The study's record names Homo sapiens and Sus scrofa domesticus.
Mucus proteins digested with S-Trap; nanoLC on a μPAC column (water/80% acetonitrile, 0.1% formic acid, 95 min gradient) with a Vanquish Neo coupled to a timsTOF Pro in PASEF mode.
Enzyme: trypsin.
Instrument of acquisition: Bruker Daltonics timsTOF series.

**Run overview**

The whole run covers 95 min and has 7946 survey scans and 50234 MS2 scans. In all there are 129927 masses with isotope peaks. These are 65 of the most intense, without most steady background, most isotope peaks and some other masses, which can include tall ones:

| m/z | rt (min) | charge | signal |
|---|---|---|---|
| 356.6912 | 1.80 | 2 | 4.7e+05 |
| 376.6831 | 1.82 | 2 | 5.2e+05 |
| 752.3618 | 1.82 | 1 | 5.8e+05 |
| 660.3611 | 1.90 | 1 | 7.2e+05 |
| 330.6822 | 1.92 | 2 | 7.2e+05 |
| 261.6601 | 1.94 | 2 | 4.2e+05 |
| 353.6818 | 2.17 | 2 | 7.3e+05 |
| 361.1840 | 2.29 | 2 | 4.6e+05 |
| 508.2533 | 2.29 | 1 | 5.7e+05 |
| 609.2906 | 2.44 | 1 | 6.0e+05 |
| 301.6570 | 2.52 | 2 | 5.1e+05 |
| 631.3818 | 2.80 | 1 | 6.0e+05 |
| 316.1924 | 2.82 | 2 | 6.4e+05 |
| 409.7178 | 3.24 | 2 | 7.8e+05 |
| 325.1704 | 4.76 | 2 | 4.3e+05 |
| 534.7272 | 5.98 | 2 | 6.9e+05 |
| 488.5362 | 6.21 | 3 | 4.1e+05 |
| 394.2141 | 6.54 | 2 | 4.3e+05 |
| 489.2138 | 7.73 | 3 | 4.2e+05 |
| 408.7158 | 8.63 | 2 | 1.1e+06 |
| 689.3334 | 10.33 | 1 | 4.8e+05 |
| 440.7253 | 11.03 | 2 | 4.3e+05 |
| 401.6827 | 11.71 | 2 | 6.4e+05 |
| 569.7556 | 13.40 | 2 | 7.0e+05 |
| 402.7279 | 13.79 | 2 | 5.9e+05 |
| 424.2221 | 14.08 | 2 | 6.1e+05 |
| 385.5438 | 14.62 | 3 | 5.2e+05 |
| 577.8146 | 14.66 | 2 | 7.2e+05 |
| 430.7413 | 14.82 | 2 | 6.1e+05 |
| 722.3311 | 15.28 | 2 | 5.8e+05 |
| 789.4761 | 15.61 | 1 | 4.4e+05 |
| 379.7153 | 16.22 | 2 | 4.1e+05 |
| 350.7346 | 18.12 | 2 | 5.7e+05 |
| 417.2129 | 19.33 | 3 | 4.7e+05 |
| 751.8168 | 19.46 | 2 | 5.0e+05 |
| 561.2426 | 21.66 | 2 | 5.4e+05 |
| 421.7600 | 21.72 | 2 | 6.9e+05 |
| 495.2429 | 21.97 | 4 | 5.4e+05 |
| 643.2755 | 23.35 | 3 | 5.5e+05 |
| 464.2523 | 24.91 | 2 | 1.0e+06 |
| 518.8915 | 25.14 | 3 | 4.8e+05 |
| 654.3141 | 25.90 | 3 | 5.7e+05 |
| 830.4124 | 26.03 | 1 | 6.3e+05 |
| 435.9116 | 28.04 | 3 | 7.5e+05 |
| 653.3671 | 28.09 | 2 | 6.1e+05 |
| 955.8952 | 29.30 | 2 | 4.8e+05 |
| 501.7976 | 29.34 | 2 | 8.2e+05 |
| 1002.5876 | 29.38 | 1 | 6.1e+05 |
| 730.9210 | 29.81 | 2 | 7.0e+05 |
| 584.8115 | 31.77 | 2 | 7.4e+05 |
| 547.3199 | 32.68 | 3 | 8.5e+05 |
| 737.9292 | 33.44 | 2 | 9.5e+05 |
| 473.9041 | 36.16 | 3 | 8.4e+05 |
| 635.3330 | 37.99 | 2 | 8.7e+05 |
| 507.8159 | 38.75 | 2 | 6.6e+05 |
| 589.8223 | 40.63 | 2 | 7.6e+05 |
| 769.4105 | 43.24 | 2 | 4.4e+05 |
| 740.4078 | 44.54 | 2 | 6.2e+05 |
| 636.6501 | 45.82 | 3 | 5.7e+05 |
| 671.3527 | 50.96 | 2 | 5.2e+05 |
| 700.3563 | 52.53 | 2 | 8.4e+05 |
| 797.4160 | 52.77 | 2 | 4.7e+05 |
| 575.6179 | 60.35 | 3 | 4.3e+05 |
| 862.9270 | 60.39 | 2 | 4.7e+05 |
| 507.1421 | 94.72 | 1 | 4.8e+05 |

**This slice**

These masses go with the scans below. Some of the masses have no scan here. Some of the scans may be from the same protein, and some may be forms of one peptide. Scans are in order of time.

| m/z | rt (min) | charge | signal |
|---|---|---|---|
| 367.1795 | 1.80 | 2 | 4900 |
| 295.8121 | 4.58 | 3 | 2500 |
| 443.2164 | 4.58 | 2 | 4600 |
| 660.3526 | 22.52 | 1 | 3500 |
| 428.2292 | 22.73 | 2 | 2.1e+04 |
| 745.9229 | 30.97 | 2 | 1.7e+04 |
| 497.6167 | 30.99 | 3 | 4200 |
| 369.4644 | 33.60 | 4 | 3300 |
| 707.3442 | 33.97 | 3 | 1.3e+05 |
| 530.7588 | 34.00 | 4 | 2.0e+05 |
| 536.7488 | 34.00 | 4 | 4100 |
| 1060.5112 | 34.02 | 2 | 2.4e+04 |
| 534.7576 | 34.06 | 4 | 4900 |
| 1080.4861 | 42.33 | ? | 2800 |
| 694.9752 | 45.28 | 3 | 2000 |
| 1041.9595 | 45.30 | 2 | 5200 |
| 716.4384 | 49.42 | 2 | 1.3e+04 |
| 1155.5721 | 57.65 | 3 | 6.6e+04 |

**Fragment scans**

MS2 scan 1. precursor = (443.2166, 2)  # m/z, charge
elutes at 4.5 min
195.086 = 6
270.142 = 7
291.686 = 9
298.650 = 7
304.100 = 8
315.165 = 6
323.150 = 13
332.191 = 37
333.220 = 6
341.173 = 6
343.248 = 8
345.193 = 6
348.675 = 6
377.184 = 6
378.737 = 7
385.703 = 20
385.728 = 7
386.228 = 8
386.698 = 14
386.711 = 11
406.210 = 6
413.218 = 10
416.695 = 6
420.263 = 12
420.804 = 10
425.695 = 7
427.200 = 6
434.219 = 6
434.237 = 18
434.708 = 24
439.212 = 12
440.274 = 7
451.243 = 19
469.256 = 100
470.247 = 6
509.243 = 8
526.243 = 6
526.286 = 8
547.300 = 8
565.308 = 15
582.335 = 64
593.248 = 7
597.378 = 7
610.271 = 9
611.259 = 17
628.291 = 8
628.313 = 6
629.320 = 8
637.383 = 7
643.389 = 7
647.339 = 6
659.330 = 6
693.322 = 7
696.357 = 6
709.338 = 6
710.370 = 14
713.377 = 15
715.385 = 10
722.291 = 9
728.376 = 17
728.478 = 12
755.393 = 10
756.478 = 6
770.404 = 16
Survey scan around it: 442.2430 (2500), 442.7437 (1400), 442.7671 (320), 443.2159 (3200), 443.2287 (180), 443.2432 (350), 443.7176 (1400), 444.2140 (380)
Matched peaks:
- 195.086: int HG
- 304.100: b3
- 315.165: y3-NH3
- 332.191: y3
- 348.675: y6-NH3^2
- 377.184: y7-NH3^2
- 385.703: y7^2
- 434.219: parent-H2O^2
- 434.708: parent-NH3^2
- 439.212: int GMLH
- 451.243: y4-H2O
- 469.256: y4
- 565.308: y5-NH3
- 582.335: y5
- 593.248: b6-H2O
- 611.259: b6
- 696.357: y6-NH3
- 713.377: y6
- 722.291: b7-NH3
- 770.404: y7
What it could be:
1. N(+0.98)GMLHGQK - 99%
Source protein: Beta-2-glycoprotein 1 (APOH, A0A8D1VIU0, Sus scrofa)

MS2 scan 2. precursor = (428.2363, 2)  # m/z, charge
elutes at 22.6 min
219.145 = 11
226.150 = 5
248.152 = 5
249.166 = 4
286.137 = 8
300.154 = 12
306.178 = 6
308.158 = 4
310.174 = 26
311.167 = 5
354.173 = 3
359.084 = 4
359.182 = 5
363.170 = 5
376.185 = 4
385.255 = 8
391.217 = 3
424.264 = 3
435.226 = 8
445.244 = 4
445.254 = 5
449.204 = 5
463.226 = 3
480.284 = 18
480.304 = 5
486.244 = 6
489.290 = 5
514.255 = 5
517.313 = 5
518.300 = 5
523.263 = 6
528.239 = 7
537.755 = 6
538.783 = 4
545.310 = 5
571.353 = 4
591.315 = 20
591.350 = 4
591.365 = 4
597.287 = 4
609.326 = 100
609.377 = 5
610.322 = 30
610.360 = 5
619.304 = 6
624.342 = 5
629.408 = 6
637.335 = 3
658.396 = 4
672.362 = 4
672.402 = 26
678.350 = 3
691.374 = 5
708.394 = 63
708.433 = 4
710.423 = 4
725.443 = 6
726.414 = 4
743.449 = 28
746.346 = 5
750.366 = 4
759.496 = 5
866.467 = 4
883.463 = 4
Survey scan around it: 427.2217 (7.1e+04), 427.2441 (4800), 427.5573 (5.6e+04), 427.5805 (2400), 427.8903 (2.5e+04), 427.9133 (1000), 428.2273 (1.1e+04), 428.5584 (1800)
Matched peaks:
- 300.154: int EGL
- 310.174: y2
- 376.185: b3
- 480.284: y4
- 591.315: y5-H2O
- 609.326: y5
- 691.374: y6-NH3
- 708.394: y6
What it could be:
1. FVEGLYK - 98%
Source protein: Transthyretin (TTR, O46375, Bos taurus), a common contaminant

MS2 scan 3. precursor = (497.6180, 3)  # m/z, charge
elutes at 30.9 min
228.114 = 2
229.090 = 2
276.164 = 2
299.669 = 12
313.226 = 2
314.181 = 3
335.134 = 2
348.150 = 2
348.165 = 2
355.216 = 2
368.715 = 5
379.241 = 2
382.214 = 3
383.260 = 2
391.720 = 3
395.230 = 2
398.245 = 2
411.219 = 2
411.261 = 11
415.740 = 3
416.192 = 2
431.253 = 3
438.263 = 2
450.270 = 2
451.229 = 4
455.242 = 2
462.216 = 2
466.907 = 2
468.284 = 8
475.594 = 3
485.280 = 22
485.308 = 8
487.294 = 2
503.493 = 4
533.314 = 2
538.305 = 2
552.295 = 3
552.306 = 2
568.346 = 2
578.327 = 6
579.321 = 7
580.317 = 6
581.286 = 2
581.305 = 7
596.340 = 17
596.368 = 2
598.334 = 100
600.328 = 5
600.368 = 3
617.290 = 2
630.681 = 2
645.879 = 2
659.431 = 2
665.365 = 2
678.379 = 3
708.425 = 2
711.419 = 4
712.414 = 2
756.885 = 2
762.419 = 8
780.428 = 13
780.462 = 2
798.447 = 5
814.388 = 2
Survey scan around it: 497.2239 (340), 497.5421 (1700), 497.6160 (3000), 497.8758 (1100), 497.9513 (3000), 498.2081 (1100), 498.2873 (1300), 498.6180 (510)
Matched peaks:
- 299.669: y6^2
- 411.261: b4
- 450.270: b5-H2O
- 468.284: b5
- 485.280: y5
- 568.346: a6
- 578.327: b6-H2O
- 579.321: b6-NH3
- 581.305: y6-NH3
- 596.340: b6
- 598.334: y6
- 711.419: y7
- 762.419: b8-H2O
- 780.428: b8
- 798.447: y8
What it could be:
1. TPIVGQPSIP(+15.99)GGPVR - 75%
2. something unlisted - 25%
Source protein: Alpha-2-HS-glycoprotein (AHSG, P12763, Bos taurus), a common contaminant, if the peptide is right

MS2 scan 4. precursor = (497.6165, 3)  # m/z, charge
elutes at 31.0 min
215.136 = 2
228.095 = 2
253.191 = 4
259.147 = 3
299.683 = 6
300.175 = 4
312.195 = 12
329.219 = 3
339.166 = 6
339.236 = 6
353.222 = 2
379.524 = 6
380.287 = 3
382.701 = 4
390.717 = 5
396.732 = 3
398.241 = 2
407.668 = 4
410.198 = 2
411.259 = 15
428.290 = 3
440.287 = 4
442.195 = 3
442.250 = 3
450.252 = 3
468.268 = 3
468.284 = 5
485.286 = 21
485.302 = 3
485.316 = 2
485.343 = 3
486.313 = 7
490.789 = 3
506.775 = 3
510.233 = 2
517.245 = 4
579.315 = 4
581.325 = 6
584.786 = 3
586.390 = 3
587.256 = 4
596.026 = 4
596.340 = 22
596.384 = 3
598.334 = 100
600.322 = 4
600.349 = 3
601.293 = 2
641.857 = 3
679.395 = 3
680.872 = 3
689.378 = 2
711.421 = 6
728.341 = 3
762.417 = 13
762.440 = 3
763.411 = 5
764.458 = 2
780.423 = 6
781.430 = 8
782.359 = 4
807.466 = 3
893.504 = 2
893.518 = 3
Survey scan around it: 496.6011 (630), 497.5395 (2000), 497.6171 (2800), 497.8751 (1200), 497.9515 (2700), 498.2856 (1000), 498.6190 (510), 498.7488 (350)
Matched peaks:
- 312.195: b3
- 390.717: y8-H2O^2
- 398.241: int IVGQ
- 411.259: b4
- 440.287: a5
- 468.268: y5-NH3
- 468.284: b5
- 485.286: y5
- 579.315: b6-NH3
- 581.325: y12-H2O^2
- 596.340: b6
- 598.334: y6
- 711.421: y7
- 762.417: b8-H2O
- 763.411: b8-NH3
- 780.423: b8
- 781.430: y8-NH3
- 893.504: b9
What it could be:
1. TPIVGQPSIP(+15.99)GGPVR - 90%
Source protein: Alpha-2-HS-glycoprotein (AHSG, P12763, Bos taurus), a common contaminant

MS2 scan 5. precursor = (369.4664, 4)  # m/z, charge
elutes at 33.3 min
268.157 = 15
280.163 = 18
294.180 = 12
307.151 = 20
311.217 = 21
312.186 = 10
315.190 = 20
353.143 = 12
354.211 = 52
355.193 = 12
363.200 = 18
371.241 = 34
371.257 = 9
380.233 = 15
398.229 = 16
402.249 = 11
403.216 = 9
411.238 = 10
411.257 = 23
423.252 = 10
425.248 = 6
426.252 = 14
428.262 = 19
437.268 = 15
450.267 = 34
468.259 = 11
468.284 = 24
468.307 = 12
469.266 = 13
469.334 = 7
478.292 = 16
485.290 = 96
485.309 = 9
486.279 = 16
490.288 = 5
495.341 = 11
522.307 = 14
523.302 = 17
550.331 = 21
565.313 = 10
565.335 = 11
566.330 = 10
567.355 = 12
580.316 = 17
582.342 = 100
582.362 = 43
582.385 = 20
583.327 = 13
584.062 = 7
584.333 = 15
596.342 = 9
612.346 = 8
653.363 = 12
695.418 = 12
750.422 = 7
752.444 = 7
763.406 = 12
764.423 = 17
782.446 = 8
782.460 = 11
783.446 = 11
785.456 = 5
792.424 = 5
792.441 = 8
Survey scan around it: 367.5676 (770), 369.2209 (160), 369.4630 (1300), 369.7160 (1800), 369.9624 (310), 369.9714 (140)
Against scan 4, this peptide measures about 15.99 Da lighter. The peaks in common include that scan's b3, b4, b5, b6 and y5. Moved by the same mass: that scan's y6 to 582.342, y7 to 695.418.
Matched peaks:
- 294.180: b3-H2O
- 312.186: b3
- 354.211: y3-NH3
- 371.241: y3
- 411.238: y4-NH3
- 411.257: b4
- 428.262: y4
- 450.267: b5-H2O
- 468.259: y5-NH3
- 468.284: b5
- 485.290: y5
- 565.313: y6-NH3
- 582.342: y6
- 596.342: b6
- 695.418: y7
- 763.406: b8-NH3
- 782.446: y8
What it could be:
1. TPIVGQPSIPGGPVR - 99%
Source protein: Alpha-2-HS-glycoprotein (AHSG, P12763, Bos taurus), a common contaminant

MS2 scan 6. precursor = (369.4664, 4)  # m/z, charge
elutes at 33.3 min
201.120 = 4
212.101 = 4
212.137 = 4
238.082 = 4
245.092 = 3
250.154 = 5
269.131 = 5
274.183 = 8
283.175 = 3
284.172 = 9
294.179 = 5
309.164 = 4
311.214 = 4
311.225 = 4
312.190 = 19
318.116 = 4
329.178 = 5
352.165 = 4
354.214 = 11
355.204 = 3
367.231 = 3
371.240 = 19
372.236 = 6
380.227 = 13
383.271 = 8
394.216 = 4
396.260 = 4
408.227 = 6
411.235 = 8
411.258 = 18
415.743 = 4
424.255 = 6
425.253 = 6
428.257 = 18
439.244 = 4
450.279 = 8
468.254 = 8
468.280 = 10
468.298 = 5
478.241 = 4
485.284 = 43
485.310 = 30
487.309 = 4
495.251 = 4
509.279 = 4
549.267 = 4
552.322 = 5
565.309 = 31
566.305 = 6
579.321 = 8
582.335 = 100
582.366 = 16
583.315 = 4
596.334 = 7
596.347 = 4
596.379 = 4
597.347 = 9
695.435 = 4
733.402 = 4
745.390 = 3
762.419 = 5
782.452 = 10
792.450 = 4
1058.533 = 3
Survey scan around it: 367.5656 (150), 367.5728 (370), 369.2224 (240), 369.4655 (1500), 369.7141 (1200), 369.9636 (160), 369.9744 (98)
Same precursor as scan 5 and at about the same time. Recurring here: that scan's b4, b5, b6, y3, y4, y5, y6 and y8.
Matched peaks:
- 212.101: int PGG
- 274.183: y2
- 294.179: b3-H2O
- 312.190: b3
- 354.214: y3-NH3
- 367.231: int PIVG
- 371.240: y3
- 411.235: y4-NH3
- 411.258: b4
- 428.257: y4
- 450.279: b5-H2O
- 468.254: y5-NH3
- 468.280: b5
- 485.284: y5
- 565.309: y6-NH3
- 579.321: b6-NH3
- 582.335: y6
- 596.334: b6
- 762.419: b8-H2O
- 782.452: y8
What it could be:
1. TPIVGQPSIPGGPVR - 99%
Source protein: Alpha-2-HS-glycoprotein (AHSG, P12763, Bos taurus), a common contaminant

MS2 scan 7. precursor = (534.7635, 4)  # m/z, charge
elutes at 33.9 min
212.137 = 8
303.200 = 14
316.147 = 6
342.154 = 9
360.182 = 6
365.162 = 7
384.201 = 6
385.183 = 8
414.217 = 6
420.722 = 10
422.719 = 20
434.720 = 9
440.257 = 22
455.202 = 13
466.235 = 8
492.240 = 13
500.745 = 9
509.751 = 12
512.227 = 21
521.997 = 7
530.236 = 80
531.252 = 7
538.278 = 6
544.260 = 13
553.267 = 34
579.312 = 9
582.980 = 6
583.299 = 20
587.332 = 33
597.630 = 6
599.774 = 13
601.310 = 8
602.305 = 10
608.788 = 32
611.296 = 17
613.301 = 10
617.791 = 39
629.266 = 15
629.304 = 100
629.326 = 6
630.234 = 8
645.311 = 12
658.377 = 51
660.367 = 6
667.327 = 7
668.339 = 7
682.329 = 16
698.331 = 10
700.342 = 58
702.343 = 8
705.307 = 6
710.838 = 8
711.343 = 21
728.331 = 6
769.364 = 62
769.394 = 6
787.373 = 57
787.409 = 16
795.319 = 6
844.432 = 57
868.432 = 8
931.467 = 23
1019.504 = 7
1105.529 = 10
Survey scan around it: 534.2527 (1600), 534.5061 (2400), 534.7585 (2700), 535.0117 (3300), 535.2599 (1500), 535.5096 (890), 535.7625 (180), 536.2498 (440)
Matched peaks: no ion series assigned
What it could be: no peptide assigned

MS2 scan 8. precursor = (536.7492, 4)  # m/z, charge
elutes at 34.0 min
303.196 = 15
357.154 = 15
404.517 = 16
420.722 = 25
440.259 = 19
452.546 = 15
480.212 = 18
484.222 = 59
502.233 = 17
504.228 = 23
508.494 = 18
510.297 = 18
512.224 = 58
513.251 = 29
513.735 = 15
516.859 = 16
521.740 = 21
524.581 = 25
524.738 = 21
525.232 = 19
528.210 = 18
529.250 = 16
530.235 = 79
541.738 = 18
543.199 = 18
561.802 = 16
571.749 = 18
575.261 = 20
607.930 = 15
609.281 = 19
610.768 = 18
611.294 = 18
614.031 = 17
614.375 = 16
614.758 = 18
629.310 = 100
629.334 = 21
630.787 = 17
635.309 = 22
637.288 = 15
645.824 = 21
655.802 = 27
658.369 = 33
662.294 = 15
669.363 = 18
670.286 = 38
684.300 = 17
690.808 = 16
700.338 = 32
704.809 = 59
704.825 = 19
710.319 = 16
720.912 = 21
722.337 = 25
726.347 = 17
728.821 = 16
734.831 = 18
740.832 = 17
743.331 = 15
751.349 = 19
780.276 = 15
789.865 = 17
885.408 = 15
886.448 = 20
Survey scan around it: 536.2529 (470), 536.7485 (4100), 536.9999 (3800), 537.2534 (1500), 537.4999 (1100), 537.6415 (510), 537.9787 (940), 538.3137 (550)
Matched peaks:
- 440.259: y4
- 512.224: b5-H2O
- 521.740: y10^2
- 530.235: b5
- 611.294: b6-H2O
- 629.310: b6
- 658.369: y6
- 670.286: y13-H2O^2
- 700.338: b7
- 886.448: b9
What it could be:
1. HTFSGVASVESSSGEAFHVGK with an aluminium ion in place of three protons (+23.958 Da) (unlocalised) - 40%
2. something unlisted - 60%
Source protein: Alpha-2-HS-glycoprotein (AHSG, P12763, Bos taurus), a common contaminant, if the peptide is right

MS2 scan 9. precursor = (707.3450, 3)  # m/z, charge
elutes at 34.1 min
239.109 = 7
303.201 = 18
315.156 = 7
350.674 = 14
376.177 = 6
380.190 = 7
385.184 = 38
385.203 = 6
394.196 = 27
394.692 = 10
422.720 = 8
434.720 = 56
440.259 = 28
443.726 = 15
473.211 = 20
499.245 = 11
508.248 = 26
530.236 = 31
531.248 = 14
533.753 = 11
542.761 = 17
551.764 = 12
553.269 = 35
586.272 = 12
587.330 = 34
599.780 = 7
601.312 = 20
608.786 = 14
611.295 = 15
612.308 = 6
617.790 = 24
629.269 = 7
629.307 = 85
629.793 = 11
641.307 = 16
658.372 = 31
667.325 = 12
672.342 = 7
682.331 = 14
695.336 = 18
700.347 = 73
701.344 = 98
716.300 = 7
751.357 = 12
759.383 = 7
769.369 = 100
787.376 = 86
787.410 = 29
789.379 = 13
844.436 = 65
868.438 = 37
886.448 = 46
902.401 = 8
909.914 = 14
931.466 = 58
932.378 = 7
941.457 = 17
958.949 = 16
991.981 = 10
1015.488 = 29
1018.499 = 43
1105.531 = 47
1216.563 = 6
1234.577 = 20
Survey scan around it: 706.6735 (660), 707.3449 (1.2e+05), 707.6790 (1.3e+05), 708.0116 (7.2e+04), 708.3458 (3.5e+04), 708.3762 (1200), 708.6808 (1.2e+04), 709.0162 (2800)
Matched peaks:
- 303.201: y3
- 315.156: b6^2
- 350.674: b7^2
- 385.184: b8-H2O^2
- 385.203: y7-H2O^2
- 394.196: b8^2
- 422.720: y8^2
- 434.720: b9-H2O^2
- 440.259: y4
- 443.726: b9^2
- 473.211: b4
- 499.245: b10-H2O^2
- 508.248: b10^2
- 530.236: b5
- 542.761: b11-H2O^2
- 551.764: b11^2
- 553.269: y11^2
- 586.272: b12-H2O^2
- 587.330: y5
- 601.312: a6
- 608.786: y12-H2O^2
- 611.295: b6-H2O
- 617.790: y12^2
- 629.307: b6
- 629.793: b13-H2O^2
- 658.372: y6
- 667.325: y13^2
- 682.331: b7-H2O
- 700.347: b7
- 701.344: parent-H2O^3
- 759.383: a8
- 769.369: b8-H2O
- 787.376: b8
- 787.410: y7
- 844.436: y8
- 868.438: b9-H2O
- 886.448: b9
- 931.466: y9
- 941.457: y19^2
- 958.949: b19^2
- 991.981: y20^2
- 1015.488: b10
- 1018.499: y10
- 1105.531: y11
- 1216.563: y12-H2O
- 1234.577: y12
What it could be:
1. HTFSGVASVESSSGEAFHVGK - 99%
Source protein: Alpha-2-HS-glycoprotein (AHSG, P12763, Bos taurus), a common contaminant

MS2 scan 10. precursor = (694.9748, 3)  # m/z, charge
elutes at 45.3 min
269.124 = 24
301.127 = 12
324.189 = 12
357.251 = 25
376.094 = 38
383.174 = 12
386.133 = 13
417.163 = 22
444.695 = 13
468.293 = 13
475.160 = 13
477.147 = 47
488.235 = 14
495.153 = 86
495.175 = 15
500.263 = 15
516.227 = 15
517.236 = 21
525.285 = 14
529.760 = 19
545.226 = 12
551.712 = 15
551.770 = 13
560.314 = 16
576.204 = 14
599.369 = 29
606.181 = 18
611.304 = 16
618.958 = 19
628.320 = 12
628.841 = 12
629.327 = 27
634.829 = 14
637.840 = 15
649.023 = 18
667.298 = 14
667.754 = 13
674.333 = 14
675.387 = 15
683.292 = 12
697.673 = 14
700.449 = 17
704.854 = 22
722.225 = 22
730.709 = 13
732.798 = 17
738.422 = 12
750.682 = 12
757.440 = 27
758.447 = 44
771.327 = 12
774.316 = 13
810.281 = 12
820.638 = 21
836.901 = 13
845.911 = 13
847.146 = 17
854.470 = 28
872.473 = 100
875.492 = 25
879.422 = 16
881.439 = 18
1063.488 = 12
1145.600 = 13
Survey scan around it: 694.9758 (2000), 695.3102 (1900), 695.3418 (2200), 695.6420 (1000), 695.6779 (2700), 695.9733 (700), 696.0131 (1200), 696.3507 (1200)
Matched peaks:
- 357.251: y3
- 376.094: b3-H2O
- 417.163: int TEDA
- 475.160: int DAQC(+57.02)
- 477.147: b4-H2O
- 495.153: b4
- 599.369: y5
- 606.181: b5-H2O
- 628.320: y11-H2O^2
- 757.440: y7
- 836.901: y15-NH3^2
- 854.470: y8-H2O
- 872.473: y8
- 1145.600: y10
What it could be:
1. C(+39.99)SYTEDAQC(+57.02)IDGTIEIPK - 40%
2. something unlisted - 60%
Source protein: Beta-2-glycoprotein 1 (APOH, A0A8D1VIU0, Sus scrofa), if the peptide is right

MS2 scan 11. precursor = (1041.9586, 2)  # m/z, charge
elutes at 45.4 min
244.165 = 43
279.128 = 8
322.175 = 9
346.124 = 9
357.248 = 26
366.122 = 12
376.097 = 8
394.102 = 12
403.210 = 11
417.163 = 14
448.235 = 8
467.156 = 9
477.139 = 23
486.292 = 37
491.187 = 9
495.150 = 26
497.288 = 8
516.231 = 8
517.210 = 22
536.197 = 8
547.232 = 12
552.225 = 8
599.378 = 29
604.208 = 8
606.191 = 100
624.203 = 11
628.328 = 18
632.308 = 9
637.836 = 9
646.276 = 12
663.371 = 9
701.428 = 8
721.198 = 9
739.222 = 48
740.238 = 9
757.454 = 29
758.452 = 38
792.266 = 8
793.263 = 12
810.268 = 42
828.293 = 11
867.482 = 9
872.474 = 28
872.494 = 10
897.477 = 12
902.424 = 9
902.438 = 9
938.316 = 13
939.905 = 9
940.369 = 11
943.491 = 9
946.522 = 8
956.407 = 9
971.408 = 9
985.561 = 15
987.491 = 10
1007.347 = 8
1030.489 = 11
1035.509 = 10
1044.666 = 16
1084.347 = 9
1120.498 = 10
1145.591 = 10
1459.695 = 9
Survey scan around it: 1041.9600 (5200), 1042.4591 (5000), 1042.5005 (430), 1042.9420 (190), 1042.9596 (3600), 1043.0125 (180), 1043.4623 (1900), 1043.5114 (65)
Matched peaks:
- 244.165: y2
- 346.124: int TED
- 357.248: y3
- 376.097: b3-H2O
- 394.102: b3
- 417.163: int TEDA
- 467.156: a4
- 477.139: b4-H2O
- 486.292: y4
- 495.150: b4
- 517.210: int QC(+57.02)ID
- 599.378: y5
- 606.191: b5-H2O
- 624.203: b5
- 628.328: y11-H2O^2
- 739.222: b6
- 757.454: y7
- 792.266: b7-H2O
- 810.268: b7
- 872.474: y8
- 938.316: b8
- 985.561: y9
- 1145.591: y10
- 1459.695: y13
What it could be:
1. C(+39.99)SYTEDAQC(+57.02)IDGTIEIPK - 70%
2. something unlisted - 30%
Source protein: Beta-2-glycoprotein 1 (APOH, A0A8D1VIU0, Sus scrofa), if the peptide is right

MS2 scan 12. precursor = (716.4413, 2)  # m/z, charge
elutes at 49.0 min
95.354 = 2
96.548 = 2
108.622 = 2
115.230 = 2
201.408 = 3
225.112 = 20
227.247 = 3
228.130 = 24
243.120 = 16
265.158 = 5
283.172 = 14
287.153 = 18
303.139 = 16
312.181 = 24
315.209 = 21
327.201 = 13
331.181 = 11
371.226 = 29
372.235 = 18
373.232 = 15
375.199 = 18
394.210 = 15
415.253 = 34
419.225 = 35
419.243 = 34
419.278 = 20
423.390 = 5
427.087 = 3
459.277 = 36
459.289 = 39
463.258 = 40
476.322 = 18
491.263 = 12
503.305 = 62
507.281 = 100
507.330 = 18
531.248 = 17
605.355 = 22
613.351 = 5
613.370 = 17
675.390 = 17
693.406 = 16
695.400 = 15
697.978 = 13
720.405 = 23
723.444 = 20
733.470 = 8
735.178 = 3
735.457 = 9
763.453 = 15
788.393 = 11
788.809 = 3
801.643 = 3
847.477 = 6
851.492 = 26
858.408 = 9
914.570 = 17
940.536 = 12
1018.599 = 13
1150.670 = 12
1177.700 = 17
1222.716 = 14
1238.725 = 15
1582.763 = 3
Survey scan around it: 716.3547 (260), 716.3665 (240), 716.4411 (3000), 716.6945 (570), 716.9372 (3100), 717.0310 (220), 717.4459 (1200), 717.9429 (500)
Matched peaks: no ion series assigned
What it could be: no peptide assigned

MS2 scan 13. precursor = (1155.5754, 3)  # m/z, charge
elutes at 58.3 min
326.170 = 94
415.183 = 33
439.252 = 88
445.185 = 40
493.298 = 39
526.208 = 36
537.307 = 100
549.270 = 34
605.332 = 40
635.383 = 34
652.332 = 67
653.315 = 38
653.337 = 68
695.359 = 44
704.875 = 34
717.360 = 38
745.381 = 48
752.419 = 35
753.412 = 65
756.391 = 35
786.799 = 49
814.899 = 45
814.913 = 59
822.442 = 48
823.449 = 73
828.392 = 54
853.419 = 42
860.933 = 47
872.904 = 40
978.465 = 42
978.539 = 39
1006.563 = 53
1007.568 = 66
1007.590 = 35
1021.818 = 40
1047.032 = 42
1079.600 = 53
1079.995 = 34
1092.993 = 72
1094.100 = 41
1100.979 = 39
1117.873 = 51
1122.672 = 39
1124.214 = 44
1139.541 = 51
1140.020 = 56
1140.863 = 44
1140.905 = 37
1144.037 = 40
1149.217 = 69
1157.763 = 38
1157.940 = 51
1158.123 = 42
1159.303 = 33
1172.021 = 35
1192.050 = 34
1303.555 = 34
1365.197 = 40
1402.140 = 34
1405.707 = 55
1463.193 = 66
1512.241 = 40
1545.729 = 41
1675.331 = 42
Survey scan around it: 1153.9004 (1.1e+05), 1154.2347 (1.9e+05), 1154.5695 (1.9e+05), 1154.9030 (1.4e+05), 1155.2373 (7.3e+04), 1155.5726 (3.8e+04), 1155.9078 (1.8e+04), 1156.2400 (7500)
Matched peaks:
- 549.270: y4
- 653.337: b11^2
- 717.360: y12-H2O^2
- 1149.217: parent-H2O^3
What it could be:
1. LEAMKQTFNLEEYSLSQATLEQ(+0.98)VFLELC(+57.02)K at M+1 - 15%
2. LEAMKQTFN(+0.98)LEEYSLSQATLEQVFLELC(+57.02)K at M+1 - 15%
3. LEAMKQTFNLEEYSLSQATLEQVFLELC(+57.02)K at M+2 - 10%
4. LEAMKQTFNLEEYSLSQ(+0.98)ATLEQVFLELC(+57.02)K at M+1 - 10%
5. something unlisted - 50%
Source protein: ATP-binding cassette sub-family A member 10 (ABCA10, Q8WWZ4), if the peptide is right

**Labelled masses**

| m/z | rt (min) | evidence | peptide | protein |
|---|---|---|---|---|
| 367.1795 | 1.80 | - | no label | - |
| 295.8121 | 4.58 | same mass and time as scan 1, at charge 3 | N(+0.98)GMLHGQK | APOH |
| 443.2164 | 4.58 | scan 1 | N(+0.98)GMLHGQK | APOH |
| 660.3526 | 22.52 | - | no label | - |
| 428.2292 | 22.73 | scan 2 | FVEGLYK | TTR of Bos taurus, a contaminant |
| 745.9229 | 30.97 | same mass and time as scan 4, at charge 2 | TPIVGQPSIP(+15.99)GGPVR | AHSG of Bos taurus, a contaminant |
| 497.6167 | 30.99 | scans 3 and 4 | TPIVGQPSIP(+15.99)GGPVR | AHSG of Bos taurus, a contaminant |
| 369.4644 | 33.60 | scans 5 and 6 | TPIVGQPSIPGGPVR | AHSG of Bos taurus, a contaminant |
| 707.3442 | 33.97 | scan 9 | HTFSGVASVESSSGEAFHVGK | AHSG of Bos taurus, a contaminant |
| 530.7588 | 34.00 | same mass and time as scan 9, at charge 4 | HTFSGVASVESSSGEAFHVGK | AHSG of Bos taurus, a contaminant |
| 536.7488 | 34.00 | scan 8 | HTFSGVASVESSSGEAFHVGK, carrying an aluminium ion in place of three protons (+23.958 Da) at an undetermined site (only a guess) | AHSG of Bos taurus, a contaminant, if the peptide is right |
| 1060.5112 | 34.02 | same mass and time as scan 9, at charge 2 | HTFSGVASVESSSGEAFHVGK | AHSG of Bos taurus, a contaminant |
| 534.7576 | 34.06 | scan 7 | no label | - |
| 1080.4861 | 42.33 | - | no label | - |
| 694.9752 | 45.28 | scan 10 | C(+39.99)SYTEDAQC(+57.02)IDGTIEIPK (only a guess) | APOH, if the peptide is right |
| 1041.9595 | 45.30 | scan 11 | C(+39.99)SYTEDAQC(+57.02)IDGTIEIPK (uncertain) | APOH, if the peptide is right |
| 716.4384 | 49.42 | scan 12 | no label | - |
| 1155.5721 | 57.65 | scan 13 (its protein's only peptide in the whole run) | LEAMKQTFNLEEYSLSQATLEQ(+0.98)VFLELC(+57.02)K at M+1 (only a guess) | ABCA10, if the peptide is right (rests on one peptide) |

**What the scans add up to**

- Scans 4, 5, 6 and 9: 2 peptides of Alpha-2-HS-glycoprotein (AHSG, P12763, Bos taurus), a common contaminant. These scans cover residues 313-348 of its 359 residues. Scans 3 and 8 may belong here too.